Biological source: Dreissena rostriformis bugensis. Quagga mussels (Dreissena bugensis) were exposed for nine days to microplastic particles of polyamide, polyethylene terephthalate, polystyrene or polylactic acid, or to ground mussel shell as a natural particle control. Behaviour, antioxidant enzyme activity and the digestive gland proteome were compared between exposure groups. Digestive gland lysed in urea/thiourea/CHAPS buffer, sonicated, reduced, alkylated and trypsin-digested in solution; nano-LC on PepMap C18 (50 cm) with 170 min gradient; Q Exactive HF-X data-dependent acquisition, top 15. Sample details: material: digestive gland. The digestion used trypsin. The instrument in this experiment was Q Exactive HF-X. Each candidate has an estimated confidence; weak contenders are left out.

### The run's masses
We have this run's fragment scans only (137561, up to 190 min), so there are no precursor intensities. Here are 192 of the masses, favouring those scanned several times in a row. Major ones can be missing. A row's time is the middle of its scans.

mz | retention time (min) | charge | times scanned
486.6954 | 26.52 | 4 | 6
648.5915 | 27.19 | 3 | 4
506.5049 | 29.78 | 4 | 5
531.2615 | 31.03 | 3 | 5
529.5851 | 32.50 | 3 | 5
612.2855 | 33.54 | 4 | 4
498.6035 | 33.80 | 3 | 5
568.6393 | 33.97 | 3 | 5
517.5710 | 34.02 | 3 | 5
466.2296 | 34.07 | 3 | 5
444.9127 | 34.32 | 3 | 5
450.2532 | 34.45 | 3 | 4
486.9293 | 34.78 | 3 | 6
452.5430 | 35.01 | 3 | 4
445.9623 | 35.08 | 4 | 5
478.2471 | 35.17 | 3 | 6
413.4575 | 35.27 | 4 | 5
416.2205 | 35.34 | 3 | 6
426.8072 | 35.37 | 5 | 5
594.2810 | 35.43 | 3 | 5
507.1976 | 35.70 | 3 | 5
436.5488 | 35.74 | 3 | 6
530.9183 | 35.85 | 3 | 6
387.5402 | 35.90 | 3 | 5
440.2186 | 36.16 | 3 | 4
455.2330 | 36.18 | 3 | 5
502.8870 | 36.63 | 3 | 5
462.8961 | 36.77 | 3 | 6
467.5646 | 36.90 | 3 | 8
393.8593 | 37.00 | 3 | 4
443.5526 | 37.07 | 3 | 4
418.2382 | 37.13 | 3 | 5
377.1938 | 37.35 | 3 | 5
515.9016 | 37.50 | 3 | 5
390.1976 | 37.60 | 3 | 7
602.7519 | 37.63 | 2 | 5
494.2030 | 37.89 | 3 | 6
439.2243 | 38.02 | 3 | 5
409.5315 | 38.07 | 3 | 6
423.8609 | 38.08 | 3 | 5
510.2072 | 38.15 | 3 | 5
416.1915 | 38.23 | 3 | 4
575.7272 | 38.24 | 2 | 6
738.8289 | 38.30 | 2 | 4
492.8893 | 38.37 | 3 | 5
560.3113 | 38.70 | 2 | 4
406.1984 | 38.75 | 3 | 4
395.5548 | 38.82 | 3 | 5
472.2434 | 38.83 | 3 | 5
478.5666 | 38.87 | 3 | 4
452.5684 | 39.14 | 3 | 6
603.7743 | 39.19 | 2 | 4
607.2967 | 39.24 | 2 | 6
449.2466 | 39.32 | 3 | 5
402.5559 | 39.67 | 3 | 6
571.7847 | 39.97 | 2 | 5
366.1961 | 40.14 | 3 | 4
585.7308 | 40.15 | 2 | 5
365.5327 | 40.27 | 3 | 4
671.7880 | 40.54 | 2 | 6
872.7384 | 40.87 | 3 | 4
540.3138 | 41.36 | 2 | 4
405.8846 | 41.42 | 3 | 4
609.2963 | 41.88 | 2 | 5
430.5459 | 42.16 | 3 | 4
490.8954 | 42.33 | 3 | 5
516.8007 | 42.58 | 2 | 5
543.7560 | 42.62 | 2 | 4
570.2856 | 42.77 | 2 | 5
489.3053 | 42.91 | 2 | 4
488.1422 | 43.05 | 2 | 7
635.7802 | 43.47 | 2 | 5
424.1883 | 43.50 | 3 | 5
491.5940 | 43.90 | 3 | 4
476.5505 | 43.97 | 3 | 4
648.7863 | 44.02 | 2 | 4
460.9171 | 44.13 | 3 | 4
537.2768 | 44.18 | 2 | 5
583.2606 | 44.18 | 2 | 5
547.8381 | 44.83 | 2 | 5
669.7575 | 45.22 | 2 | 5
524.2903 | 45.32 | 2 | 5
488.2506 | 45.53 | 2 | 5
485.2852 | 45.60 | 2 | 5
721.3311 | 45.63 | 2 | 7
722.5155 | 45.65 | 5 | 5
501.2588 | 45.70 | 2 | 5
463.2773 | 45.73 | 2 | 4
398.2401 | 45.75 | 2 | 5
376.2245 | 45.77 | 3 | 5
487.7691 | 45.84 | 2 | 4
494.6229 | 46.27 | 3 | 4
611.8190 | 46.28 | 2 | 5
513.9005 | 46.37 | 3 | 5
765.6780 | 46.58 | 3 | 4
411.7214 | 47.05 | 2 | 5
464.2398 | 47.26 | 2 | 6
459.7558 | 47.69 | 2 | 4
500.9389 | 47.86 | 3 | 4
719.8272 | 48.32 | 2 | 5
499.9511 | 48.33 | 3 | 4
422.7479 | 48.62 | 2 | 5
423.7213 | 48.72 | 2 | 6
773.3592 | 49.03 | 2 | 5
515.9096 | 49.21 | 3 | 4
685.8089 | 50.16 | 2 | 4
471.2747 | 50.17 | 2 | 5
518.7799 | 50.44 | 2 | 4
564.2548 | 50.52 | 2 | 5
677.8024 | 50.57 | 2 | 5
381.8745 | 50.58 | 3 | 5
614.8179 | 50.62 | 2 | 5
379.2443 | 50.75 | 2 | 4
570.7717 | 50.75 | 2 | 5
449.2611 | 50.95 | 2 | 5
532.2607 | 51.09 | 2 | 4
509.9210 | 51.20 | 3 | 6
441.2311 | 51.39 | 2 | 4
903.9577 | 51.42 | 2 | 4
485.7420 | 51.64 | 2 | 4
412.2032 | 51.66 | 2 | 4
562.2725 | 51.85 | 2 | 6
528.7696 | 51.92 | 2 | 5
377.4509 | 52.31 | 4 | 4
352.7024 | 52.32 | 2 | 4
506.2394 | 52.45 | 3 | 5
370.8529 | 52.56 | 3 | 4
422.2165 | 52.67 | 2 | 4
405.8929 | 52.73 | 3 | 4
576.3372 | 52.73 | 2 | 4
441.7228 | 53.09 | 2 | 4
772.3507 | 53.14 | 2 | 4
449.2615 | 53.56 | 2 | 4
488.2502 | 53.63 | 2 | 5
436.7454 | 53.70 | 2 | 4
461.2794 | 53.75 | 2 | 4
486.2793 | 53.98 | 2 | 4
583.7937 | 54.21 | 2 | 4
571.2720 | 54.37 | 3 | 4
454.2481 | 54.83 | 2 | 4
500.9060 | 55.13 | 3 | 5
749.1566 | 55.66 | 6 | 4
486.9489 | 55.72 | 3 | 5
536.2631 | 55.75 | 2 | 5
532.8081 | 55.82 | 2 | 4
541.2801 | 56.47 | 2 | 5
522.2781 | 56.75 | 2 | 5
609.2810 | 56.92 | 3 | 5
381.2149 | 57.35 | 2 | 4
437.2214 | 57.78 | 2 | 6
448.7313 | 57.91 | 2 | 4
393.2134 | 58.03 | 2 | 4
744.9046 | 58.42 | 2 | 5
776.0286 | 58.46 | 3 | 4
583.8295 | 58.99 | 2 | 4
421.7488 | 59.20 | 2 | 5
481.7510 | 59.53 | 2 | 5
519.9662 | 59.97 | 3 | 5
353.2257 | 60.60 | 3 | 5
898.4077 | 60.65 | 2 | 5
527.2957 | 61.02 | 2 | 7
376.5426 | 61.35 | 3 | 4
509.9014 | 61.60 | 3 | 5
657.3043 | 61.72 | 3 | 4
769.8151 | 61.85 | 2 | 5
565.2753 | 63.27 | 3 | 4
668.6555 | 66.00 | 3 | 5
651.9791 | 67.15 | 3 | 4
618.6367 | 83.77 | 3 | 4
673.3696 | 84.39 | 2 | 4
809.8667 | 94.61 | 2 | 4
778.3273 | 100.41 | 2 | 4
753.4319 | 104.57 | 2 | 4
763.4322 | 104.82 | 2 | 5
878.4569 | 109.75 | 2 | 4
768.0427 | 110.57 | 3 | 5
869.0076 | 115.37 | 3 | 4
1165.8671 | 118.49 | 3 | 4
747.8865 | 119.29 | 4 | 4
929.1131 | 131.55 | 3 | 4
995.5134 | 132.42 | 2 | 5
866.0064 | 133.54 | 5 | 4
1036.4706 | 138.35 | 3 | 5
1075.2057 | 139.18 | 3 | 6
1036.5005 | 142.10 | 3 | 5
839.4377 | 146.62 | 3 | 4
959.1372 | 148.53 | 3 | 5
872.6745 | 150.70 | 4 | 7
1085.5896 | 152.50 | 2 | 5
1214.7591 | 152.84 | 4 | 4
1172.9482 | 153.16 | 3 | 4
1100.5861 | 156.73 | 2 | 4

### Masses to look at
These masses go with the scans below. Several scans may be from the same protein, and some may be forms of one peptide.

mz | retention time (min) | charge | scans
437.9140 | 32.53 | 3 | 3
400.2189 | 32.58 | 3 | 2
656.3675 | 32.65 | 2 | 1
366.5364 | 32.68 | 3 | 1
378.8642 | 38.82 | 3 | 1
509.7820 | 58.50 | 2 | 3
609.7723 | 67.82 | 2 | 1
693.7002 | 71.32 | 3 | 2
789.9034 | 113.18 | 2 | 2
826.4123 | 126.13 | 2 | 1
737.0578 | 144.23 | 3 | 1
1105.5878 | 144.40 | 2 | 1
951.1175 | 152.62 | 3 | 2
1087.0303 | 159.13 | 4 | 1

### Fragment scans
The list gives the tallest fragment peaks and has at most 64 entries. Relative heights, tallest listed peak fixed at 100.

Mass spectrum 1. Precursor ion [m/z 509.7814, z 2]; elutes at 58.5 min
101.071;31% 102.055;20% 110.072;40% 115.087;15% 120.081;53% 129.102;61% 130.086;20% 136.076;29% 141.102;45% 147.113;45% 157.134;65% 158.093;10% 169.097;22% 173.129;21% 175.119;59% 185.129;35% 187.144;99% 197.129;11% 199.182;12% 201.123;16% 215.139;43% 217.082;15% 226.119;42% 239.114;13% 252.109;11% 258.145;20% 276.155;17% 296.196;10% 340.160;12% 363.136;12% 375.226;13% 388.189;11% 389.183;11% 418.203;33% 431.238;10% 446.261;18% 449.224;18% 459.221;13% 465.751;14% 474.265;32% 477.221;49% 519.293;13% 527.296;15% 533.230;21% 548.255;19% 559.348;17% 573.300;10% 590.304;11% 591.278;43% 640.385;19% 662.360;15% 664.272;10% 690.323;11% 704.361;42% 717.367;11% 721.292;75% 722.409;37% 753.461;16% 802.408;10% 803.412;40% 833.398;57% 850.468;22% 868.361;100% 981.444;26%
Potential peptides: {"APQYLAVEK": 0.99}
Peak assignments: 101.071 immonium Q | 102.055 immonium E | 129.102 y1-H2O | 130.086 y1-NH3 | 136.076 immonium Y | 141.102 a2 | 147.113 y1 | 169.097 b2 | 258.145 y2-H2O | 276.155 y2 | 375.226 y3 | 389.183 internal PQY | 446.261 y4 | 465.751 y8-NH3++ | 474.265 y8++ | 559.348 y5 | 573.300 b5 | 722.409 y6 | 850.468 y7

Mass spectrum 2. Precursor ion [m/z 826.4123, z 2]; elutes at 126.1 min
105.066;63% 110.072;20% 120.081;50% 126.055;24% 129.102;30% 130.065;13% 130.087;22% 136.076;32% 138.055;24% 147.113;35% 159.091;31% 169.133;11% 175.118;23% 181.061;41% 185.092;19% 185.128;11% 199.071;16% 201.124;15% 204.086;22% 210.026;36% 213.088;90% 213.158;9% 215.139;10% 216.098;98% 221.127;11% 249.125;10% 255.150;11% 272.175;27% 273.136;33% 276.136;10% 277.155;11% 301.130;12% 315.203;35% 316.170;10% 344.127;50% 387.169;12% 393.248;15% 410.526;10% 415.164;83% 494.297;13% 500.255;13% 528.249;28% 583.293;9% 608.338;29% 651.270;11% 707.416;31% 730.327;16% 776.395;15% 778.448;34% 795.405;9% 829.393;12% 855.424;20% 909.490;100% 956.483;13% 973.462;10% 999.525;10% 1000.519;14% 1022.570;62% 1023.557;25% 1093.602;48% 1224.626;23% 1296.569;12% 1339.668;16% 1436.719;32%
Potential peptides: {"SQPDMAIMAVNTFVK": 0.99}
Peak assignments: 120.081 immonium F | 129.102 y1-H2O | 130.087 y1-NH3 | 147.113 y1 | 199.071 b2-NH3 | 216.098 b2 | 316.170 internal MAI | 344.127 internal PDM | 393.248 y3 | 415.164 internal PDMA | 494.297 y4 | 528.249 internal PDMAI | 608.338 y5 | 707.416 y6 | 778.448 y7 | 909.490 y8 | 1022.570 y9 | 1093.602 y10 | 1224.626 y11 | 1339.668 y12 | 1436.719 y13

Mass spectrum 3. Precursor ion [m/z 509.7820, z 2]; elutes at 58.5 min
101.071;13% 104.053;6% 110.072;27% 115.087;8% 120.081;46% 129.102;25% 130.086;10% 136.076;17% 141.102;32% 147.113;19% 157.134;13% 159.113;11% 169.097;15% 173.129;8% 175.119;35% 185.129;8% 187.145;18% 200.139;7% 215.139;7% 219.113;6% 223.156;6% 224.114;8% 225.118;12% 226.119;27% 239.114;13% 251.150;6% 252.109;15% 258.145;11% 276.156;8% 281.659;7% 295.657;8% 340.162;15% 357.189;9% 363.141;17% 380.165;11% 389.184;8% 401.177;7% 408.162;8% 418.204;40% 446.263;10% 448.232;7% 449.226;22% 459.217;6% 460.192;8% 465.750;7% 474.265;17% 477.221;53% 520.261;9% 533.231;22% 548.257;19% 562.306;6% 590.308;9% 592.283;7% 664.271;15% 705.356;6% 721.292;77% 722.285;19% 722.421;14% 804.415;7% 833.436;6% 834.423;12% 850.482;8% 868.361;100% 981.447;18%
Same precursor as scan 1 and at about the same time. Recurring here: that scan's b2, y1, y2, y4, y6, y7 and y8++.
Potential peptides: {"APQYLAVEK": 0.99}
Peak assignments: 101.071 immonium Q | 129.102 y1-H2O | 130.086 y1-NH3 | 136.076 immonium Y | 141.102 a2 | 147.113 y1 | 169.097 b2 | 258.145 y2-H2O | 276.156 y2 | 446.263 y4 | 465.750 y8-NH3++ | 474.265 y8++ | 722.421 y6 | 833.436 y7-NH3 | 850.482 y7

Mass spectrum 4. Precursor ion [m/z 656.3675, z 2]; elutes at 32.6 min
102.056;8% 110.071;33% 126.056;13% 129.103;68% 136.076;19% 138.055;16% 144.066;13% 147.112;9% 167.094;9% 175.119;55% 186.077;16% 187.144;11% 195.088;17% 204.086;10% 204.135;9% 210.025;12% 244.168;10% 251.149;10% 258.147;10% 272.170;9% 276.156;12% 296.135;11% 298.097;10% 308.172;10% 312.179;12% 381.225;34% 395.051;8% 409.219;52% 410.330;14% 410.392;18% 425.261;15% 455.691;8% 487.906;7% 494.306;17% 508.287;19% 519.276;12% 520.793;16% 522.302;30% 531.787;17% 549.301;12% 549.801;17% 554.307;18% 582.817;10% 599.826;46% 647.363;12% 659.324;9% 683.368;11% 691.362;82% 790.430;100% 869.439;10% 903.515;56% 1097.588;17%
Potential peptides: {"ITGHLVHELHR": 0.99}
Peak assignments: 102.056 immonium E | 110.071 immonium H | 167.094 internal GH-CO | 175.119 y1 | 187.144 a2 | 195.088 internal GH | 244.168 a3 | 251.149 internal HL | 296.135 internal TGH | 308.172 internal GHL | 312.179 y2 | 381.225 a4 | 409.219 b4 | 425.261 y3 | 494.306 a5 | 520.793 y8++ | 522.302 b5 | 549.301 y9++ | 554.307 y4 | 599.826 y10++ | 647.363 p-H2O++ | 691.362 y5 | 790.430 y6 | 903.515 y7 | 1097.588 y9

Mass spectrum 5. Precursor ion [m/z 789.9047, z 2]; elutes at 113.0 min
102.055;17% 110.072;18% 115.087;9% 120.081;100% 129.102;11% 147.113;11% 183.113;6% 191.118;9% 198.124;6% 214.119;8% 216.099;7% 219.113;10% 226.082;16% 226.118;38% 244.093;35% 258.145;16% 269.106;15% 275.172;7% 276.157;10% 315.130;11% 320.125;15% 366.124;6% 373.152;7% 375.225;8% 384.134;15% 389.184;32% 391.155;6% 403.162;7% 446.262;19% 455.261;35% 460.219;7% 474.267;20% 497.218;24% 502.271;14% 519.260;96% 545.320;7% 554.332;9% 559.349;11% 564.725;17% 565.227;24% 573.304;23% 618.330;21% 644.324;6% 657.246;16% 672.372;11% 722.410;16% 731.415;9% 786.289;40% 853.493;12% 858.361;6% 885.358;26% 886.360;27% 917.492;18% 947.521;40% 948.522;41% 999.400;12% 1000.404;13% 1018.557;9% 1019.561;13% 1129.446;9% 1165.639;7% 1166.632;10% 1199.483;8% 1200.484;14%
Compared with scan 3, this peptide measures about 560.25 Da heavier. Shared peaks include scan 3's y1, y2, y4, y6 and y8++.
Potential peptides: {"VNEAFAPQYLAVEK": 0.90}
Peak assignments: 102.055 immonium E | 120.081 immonium F | 129.102 y1-H2O | 147.113 y1 | 214.119 b2 | 258.145 y2-H2O | 276.157 y2 | 315.130 internal NEA | 375.225 y3 | 389.184 internal PQY | 446.262 y4 | 460.219 internal APQY | 474.267 y8++ | 502.271 internal PQYL | 559.349 y5 | 573.304 internal PQYLA | 672.372 internal PQYLAV | 722.410 y6 | 947.521 y8 | 948.522 y8 isotope | 1018.557 y9

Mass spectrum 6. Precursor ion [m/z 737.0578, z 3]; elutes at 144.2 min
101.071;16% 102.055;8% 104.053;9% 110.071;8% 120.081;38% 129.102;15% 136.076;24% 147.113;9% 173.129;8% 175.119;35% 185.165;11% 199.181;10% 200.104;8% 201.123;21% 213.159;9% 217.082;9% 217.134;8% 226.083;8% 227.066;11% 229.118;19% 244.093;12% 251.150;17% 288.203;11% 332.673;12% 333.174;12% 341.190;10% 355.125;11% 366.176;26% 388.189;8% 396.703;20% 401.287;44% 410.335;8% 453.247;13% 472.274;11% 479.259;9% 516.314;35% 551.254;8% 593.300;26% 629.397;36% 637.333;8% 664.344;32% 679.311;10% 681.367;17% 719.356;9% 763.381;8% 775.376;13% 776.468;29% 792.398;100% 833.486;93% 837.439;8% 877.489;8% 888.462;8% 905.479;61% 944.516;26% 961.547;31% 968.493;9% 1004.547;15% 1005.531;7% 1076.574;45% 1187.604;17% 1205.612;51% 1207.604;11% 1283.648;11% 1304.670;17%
Potential peptides: {"LHDINAQLVEDQGFLDLLR": 0.99}
Peak assignments: 101.071 immonium Q | 102.055 immonium E | 110.071 immonium H | 120.081 immonium F | 175.119 y1 | 185.165 internal LV-CO | 200.104 internal AQ | 201.123 internal DI-CO | 213.159 internal LV | 229.118 internal DI | 244.093 internal DQ | 251.150 b2 | 288.203 y2 | 332.673 b6++ | 366.176 b3 | 388.189 b7-NH3++ | 396.703 b7++ | 401.287 y3 | 453.247 b8++ | 472.274 y8-H2O++ | 479.259 b4 | 516.314 y4 | 593.300 b5 | 629.397 y5 | 664.344 b6 | 775.376 b7-NH3 | 776.468 y6 | 792.398 b7 | 833.486 y7 | 877.489 a8 | 888.462 b8-NH3 | 905.479 b8 | 944.516 y8-NH3 | 961.547 y8 | 1004.547 b9 | 1076.574 y9 | 1187.604 y10-H2O | 1205.612 y10 | 1304.670 y11

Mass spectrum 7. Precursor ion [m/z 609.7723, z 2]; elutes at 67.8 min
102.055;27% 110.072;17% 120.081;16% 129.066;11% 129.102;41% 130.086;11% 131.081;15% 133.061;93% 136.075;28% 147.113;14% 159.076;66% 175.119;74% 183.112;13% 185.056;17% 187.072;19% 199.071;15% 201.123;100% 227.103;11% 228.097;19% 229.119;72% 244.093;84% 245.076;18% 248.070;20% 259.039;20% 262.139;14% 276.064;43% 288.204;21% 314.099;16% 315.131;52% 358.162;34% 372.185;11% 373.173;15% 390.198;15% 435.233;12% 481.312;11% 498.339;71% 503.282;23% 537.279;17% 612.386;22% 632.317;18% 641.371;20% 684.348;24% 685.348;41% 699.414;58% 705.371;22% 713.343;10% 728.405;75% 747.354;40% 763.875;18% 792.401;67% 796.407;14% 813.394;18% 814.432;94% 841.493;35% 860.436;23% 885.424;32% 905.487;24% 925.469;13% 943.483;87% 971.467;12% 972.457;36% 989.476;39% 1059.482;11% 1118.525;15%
Potential peptides: {"DC(+57.02)EDSNPLIR": 0.99}
Peak assignments: 102.055 immonium E | 175.119 y1 | 248.070 a2 | 276.064 b2 | 288.204 y2 | 481.312 y4-NH3 | 498.339 y4 | 612.386 y5 | 699.414 y6 | 925.469 y8-H2O | 943.483 y8

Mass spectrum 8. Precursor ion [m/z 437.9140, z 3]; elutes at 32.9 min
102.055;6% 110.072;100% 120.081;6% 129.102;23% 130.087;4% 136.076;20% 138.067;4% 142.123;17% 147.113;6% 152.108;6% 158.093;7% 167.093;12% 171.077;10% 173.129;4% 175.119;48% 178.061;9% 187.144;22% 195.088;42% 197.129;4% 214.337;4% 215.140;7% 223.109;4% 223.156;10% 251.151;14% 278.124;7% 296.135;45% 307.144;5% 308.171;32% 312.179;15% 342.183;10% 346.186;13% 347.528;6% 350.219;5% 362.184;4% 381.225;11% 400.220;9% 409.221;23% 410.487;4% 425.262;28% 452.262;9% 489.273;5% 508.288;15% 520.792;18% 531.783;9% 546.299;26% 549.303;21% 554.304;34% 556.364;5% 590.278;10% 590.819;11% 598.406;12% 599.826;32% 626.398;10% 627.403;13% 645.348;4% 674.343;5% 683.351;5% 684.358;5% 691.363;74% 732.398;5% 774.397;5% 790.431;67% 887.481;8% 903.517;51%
Same neutral mass as scan 4, at another charge and at about the same time. The peaks in common include that scan's y3, y4, y5, y6, y7, y8++, y9++ and y10++.
Potential peptides: {"ITGHLVHELHR": 0.99}
Peak assignments: 102.055 immonium E | 110.072 immonium H | 158.093 y1-NH3 | 167.093 internal GH-CO | 175.119 y1 | 187.144 a2 | 195.088 internal GH | 197.129 b2-H2O | 215.140 b2 | 223.156 internal HL-CO | 251.151 internal HL | 278.124 internal TGH-H2O | 296.135 internal TGH | 308.171 internal GHL | 312.179 y2 | 346.186 y5++ | 347.528 y8+++ | 350.219 internal HLV | 381.225 a4 | 400.220 y10+++ | 409.221 b4 | 425.262 y3 | 452.262 y7++ | 520.792 y8++ | 549.303 y9++ | 554.304 y4 | 590.819 y10-H2O++ | 599.826 y10++ | 674.343 y5-NH3 | 691.363 y5 | 790.431 y6 | 887.481 b8 | 903.517 y7

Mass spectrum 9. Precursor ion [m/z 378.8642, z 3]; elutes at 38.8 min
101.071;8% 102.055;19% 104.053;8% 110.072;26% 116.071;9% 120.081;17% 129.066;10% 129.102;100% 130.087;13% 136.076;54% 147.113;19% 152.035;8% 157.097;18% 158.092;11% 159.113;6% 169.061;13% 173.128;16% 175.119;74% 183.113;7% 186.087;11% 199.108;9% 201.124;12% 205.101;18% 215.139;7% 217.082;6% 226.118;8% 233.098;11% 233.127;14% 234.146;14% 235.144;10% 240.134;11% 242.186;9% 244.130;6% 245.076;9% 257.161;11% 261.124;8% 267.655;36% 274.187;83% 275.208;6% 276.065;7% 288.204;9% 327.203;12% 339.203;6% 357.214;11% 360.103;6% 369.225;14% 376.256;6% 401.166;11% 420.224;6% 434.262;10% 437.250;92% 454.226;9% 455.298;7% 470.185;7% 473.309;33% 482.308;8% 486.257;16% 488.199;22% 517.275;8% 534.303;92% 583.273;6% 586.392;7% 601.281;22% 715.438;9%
Potential peptides: {"LKDEDPYVR": 0.95}
Peak assignments: 102.055 immonium E | 136.076 immonium Y | 158.092 y1-NH3 | 175.119 y1 | 217.082 internal DE-CO | 233.127 internal PY-CO | 242.186 b2 | 244.130 internal KD | 245.076 internal DE | 257.161 y2-NH3 | 261.124 internal PY | 267.655 y4++ | 274.187 y2 | 339.203 b3-H2O | 357.214 b3 | 360.103 internal DED | 420.224 y3-NH3 | 437.250 y3 | 486.257 b4 | 488.199 internal KDED | 517.275 y4-NH3 | 534.303 y4 | 583.273 b5-H2O | 601.281 b5

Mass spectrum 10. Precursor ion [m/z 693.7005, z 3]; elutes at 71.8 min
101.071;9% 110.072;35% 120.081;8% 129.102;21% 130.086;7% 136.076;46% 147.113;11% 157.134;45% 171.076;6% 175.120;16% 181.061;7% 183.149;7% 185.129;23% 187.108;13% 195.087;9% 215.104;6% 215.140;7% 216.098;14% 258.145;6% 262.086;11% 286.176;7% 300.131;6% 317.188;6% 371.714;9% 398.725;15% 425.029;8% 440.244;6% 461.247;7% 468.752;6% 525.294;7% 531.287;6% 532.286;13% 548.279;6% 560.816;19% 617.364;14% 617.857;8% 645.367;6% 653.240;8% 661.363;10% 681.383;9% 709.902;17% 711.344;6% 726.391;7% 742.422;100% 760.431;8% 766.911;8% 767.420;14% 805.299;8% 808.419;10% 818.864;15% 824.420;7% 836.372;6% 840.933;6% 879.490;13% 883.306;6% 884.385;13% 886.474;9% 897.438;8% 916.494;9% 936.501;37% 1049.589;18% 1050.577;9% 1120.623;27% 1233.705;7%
Potential peptides: {"SITNMNGGAIALGHPLAASGAR": 0.99}
Peak assignments: 110.072 immonium H | 157.134 internal AI-CO | 175.120 y1 | 185.129 internal AI | 195.087 internal GH | 215.140 internal IT | 216.098 internal TN | 300.131 internal NGGA | 371.714 y8++ | 440.244 y9++ | 461.247 y5 | 468.752 y10++ | 525.294 y11++ | 532.286 y6 | 560.816 y12++ | 617.364 y13++ | 645.367 y7 | 681.383 y15++ | 709.902 y16++ | 742.422 y8 | 766.911 y17++ | 879.490 y9 | 936.501 y10 | 1049.589 y11 | 1120.623 y12 | 1233.705 y13

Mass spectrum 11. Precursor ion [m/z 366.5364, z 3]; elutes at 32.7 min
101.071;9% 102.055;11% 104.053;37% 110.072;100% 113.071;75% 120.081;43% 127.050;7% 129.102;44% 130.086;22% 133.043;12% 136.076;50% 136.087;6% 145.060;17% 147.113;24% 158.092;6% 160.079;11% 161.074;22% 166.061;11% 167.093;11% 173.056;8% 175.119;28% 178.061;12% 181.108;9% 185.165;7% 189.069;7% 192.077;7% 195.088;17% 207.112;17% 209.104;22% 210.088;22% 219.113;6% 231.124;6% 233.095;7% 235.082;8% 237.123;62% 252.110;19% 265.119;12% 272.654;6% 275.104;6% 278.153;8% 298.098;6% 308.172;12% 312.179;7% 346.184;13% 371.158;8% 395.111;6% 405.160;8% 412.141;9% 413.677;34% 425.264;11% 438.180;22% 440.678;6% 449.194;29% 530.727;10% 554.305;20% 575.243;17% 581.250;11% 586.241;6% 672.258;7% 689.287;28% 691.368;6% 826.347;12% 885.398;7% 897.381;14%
Compared with scan 8, this peptide measures about 214.13 Da lighter. Shared peaks include scan 8's y1, y2, y3, y4, y5 and y5++. Shifted by that mass: scan 8's b4 to 195.088 (b2 here).
Potential peptides: {"GHLVHELHR": 0.98}
Peak assignments: 102.055 immonium E | 110.072 immonium H | 158.092 y1-NH3 | 167.093 a2 | 175.119 y1 | 195.088 b2 | 272.654 b5++ | 308.172 b3 | 312.179 y2 | 346.184 y5++ | 425.264 y3 | 554.305 y4 | 691.368 y5

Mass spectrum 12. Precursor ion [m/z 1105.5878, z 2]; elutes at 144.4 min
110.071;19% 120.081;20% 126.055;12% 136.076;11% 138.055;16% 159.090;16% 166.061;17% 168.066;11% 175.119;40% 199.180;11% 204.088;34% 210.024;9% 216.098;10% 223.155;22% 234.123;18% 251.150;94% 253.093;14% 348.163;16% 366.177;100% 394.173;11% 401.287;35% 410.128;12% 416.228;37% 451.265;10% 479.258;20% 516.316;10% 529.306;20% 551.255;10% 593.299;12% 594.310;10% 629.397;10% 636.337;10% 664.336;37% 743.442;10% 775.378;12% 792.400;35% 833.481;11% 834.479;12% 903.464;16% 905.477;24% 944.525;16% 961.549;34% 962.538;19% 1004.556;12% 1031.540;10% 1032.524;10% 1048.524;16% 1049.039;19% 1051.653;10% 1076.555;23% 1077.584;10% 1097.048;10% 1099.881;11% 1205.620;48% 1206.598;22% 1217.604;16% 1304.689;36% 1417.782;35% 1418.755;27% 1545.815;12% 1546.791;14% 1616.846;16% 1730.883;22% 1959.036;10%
Potential peptides: {"LHDINAQLVEDQGFLDLLR with an M+1 precursor": 0.99}
Peak assignments: 110.071 immonium H | 120.081 immonium F | 175.119 y1 | 223.155 a2 | 251.150 b2 | 253.093 internal HD | 348.163 b3-H2O | 366.177 b3 | 401.287 y3 | 451.265 a4 | 479.258 b4 | 516.316 y4 | 593.299 b5 | 594.310 y10-H2O++ | 629.397 y5 | 664.336 b6 | 775.378 b7-NH3 | 792.400 b7 | 833.481 y7 | 834.479 y7 isotope | 905.477 b8 | 944.525 y8-NH3 | 961.549 y8 | 1004.556 b9 | 1048.524 y18++ | 1076.555 y9 | 1205.620 y10 | 1304.689 y11 | 1417.782 y12 | 1545.815 y13 | 1616.846 y14 | 1730.883 y15 | 1959.036 y17

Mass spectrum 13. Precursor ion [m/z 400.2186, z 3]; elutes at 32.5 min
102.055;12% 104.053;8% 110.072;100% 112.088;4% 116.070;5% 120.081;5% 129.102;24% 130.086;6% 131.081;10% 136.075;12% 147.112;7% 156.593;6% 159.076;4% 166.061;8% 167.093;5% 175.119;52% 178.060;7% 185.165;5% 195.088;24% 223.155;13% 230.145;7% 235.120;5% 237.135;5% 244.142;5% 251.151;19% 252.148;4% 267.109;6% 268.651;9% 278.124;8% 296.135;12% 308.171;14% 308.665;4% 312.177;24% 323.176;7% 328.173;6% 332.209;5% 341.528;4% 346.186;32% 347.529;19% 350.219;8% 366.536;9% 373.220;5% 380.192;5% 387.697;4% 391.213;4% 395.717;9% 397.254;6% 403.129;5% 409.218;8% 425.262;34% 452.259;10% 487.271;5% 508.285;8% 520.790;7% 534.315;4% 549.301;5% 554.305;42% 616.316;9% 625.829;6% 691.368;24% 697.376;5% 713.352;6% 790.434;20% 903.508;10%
Relative to scan 11, the neutral mass is about 101.05 Da heavier. Shared peaks include that scan's y1, y2, y3, y4, y5 and y5++. Moved by the same mass, divided by the ion's charge: that scan's b2 to 296.135 (b3 here), b3 to 409.218 (b4 here), b5++ to 323.176 (b6++ here).
Potential peptides: {"TGHLVHELHR": 0.99}
Peak assignments: 102.055 immonium E | 110.072 immonium H | 112.088 immonium R-NH3 | 131.081 a2 | 156.593 y2++ | 159.076 b2 | 167.093 internal GH-CO | 175.119 y1 | 195.088 internal GH | 223.155 internal HL-CO | 237.135 internal VH | 251.151 internal HL | 267.109 internal HE | 268.651 y4-H2O++ | 278.124 b3-H2O | 296.135 b3 | 308.171 internal GHL | 312.177 y2 | 323.176 b6++ | 346.186 y5++ | 347.529 y8+++ | 350.219 internal HLV | 366.536 y9+++ | 380.192 internal HEL | 387.697 b7++ | 391.213 b4-H2O | 395.717 y6++ | 409.218 b4 | 425.262 y3 | 452.259 y7++ | 508.285 b5 | 520.790 y8++ | 549.301 y9++ | 554.305 y4 | 691.368 y5 | 790.434 y6 | 903.508 y7

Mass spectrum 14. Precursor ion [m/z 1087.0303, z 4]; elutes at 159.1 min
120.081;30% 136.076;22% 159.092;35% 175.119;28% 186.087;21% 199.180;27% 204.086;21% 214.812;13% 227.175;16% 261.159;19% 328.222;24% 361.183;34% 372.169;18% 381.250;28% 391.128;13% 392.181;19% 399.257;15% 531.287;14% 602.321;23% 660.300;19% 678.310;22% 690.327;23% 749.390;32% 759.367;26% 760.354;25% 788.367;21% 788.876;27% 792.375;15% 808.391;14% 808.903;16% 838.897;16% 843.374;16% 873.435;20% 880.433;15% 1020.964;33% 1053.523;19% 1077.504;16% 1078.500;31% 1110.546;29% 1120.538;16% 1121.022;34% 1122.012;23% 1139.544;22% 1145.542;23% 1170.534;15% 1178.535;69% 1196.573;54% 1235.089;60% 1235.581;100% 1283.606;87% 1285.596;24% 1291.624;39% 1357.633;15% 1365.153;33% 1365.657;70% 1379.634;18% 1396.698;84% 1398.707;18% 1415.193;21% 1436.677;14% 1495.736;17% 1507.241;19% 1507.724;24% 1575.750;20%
Potential peptides: {"LLTALNEC(+57.02)TEWGQVFILDSISNYTPKDDKEAQSIC(+57.02)ER with an M+1 precursor": 0.98}
Peak assignments: 120.081 immonium F | 136.076 immonium Y | 159.092 immonium W | 175.119 y1 | 186.087 internal GQ | 199.180 a2 | 227.175 b2 | 261.159 internal FI | 328.222 b3 | 372.169 internal WGQ | 381.250 b4-H2O | 391.128 internal EC(+57.02)T | 399.257 b4 | 788.367 y13++ | 788.876 y13++ isotope | 792.375 y6 | 838.897 y14++ | 1020.964 y17++ | 1077.504 y18++ | 1120.538 y9 | 1121.022 y19++ | 1145.542 b10 | 1178.535 y20++ | 1235.089 y21++ | 1235.581 y10 | 1291.624 y22++ | 1365.153 y23++ | 1365.657 y23++ isotope | 1507.241 y26++ | 1575.750 y13

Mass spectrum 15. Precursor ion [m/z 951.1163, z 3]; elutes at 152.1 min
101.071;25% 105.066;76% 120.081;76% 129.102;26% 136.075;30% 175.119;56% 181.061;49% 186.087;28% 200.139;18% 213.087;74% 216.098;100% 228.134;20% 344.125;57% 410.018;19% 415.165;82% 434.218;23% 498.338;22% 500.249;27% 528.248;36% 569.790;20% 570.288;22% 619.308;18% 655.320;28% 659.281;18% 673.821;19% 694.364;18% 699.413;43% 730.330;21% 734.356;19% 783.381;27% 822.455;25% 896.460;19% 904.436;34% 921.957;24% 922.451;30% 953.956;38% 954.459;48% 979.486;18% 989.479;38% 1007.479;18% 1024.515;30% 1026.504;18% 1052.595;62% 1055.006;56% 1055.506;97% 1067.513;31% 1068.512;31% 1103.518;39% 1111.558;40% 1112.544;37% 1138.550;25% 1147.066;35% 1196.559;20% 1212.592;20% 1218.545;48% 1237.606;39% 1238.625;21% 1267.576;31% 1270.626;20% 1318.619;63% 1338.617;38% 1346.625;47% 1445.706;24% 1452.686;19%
Relative to scan 7, this peptide measures about 1632.80 Da heavier. Shared peaks include that scan's y1, y4 and y6.
Potential peptides: {"SQPDMAIMAVNTFVKDC(+57.02)EDSNPLIR": 0.99}
Peak assignments: 101.071 immonium Q | 120.081 immonium F | 175.119 y1 | 216.098 b2 | 344.125 internal PDM | 415.165 internal PDMA | 498.338 y4 | 528.248 internal PDMAI | 673.821 y11++ | 699.413 y6 | 904.436 y15++ | 953.956 y16++ | 954.459 y16++ isotope | 989.479 y17++ | 1055.006 y18++ | 1055.506 y18++ isotope | 1103.518 y9 | 1111.558 y19++ | 1138.550 y20-NH3++ | 1147.066 y20++ | 1212.592 y21++ | 1218.545 y10 | 1318.619 y23++ | 1346.625 y11 | 1445.706 y12
Further peaks fit a co-eluting peptide: FQEHLQLQNVGINAANIGFSTLTM(+15.99)ESDKFIC(+57.02)VR (4+, m/z 949.97): 434.218 y3 | 655.320 b5 | 783.381 b6 | 896.460 b7 | 1024.515 b8

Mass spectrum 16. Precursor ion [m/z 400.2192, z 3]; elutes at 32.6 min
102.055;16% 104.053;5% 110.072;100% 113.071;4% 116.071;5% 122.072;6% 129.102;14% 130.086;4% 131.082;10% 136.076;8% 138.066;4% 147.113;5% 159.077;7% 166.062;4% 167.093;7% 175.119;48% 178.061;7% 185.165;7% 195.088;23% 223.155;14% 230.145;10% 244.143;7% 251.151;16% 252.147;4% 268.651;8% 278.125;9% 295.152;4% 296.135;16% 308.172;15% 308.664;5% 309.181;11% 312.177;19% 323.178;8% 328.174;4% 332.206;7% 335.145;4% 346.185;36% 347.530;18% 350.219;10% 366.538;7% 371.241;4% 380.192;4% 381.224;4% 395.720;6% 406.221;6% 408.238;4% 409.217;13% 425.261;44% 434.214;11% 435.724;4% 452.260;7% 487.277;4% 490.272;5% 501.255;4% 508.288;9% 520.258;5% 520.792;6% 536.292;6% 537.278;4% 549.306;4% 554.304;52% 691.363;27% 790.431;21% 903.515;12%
Same precursor as scan 13 and at about the same time. Recurring here: scan 13's y6, y6++, y7, y7++, y8++, y8+++, y9++ and y9+++.
Potential peptides: {"TGHLVHELHR": 0.99}
Peak assignments: 102.055 immonium E | 110.072 immonium H | 131.082 a2 | 159.077 b2 | 167.093 internal GH-CO | 175.119 y1 | 195.088 internal GH | 223.155 internal HL-CO | 251.151 internal HL | 268.651 y4-H2O++ | 278.125 b3-H2O | 295.152 y2-NH3 | 296.135 b3 | 308.172 internal GHL | 312.177 y2 | 323.178 b6++ | 346.185 y5++ | 347.530 y8+++ | 350.219 internal HLV | 366.538 y9+++ | 380.192 internal HEL | 381.224 a4 | 395.720 y6++ | 408.238 y3-NH3 | 409.217 b4 | 425.261 y3 | 452.260 y7++ | 487.277 internal HLVH | 490.272 b5-H2O | 508.288 b5 | 520.792 y8++ | 536.292 y4-H2O | 537.278 y4-NH3 | 549.306 y9++ | 554.304 y4 | 691.363 y5 | 790.431 y6 | 903.515 y7

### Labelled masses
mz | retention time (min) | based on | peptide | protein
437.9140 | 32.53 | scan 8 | ITGHLVHELHR | Mitochondrial 3-ketoacyl-coa thiolase (A0A9D4N0A8)
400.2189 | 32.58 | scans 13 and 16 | TGHLVHELHR | Mitochondrial 3-ketoacyl-coa thiolase (A0A9D4N0A8)
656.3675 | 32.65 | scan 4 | ITGHLVHELHR | Mitochondrial 3-ketoacyl-coa thiolase (A0A9D4N0A8)
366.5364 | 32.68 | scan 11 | GHLVHELHR | Mitochondrial 3-ketoacyl-coa thiolase (A0A9D4N0A8)
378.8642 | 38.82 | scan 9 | LKDEDPYVR | Clathrin/coatomer adaptor adaptin-like N-terminal domain-containing protein (A0A9D4MTF9)
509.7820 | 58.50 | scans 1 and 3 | APQYLAVEK | Mitochondrial 3-ketoacyl-coa thiolase (A0A9D4N0A8)
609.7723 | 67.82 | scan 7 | DC(+57.02)EDSNPLIR | Clathrin/coatomer adaptor adaptin-like N-terminal domain-containing protein (A0A9D4MTF9)
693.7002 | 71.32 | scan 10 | SITNMNGGAIALGHPLAASGAR | Mitochondrial 3-ketoacyl-coa thiolase (A0A9D4N0A8)
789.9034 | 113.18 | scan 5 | VNEAFAPQYLAVEK | Mitochondrial 3-ketoacyl-coa thiolase (A0A9D4N0A8)
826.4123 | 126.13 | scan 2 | SQPDMAIMAVNTFVK | Clathrin/coatomer adaptor adaptin-like N-terminal domain-containing protein (A0A9D4MTF9)
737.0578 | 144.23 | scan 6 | LHDINAQLVEDQGFLDLLR | Clathrin/coatomer adaptor adaptin-like N-terminal domain-containing protein (A0A9D4MTF9)
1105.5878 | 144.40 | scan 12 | LHDINAQLVEDQGFLDLLR with an M+1 precursor | Clathrin/coatomer adaptor adaptin-like N-terminal domain-containing protein (A0A9D4MTF9)
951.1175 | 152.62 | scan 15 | SQPDMAIMAVNTFVKDC(+57.02)EDSNPLIR | Clathrin/coatomer adaptor adaptin-like N-terminal domain-containing protein (A0A9D4MTF9)
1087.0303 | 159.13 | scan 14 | LLTALNEC(+57.02)TEWGQVFILDSISNYTPKDDKEAQSIC(+57.02)ER with an M+1 precursor | Clathrin/coatomer adaptor adaptin-like N-terminal domain-containing protein (A0A9D4MTF9)

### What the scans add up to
- Scans 1, 3, 4, 5, 8, 10, 11, 13 and 16: 6 peptides of Mitochondrial 3-ketoacyl-coa thiolase (DPMN_008950, A0A9D4N0A8, Dreissena polymorpha). These scans cover residues 322-335 and 342-374 of its 399 residues.
- Scans 2, 6, 7, 9, 12, 14 and 15: 6 peptides of Clathrin/coatomer adaptor adaptin-like N-terminal domain-containing protein (DPMN_007527, A0A9D4MTF9, Dreissena polymorpha). These scans cover residues 66-90, 117-125, 135-153 and 195-231 of its 301 residues.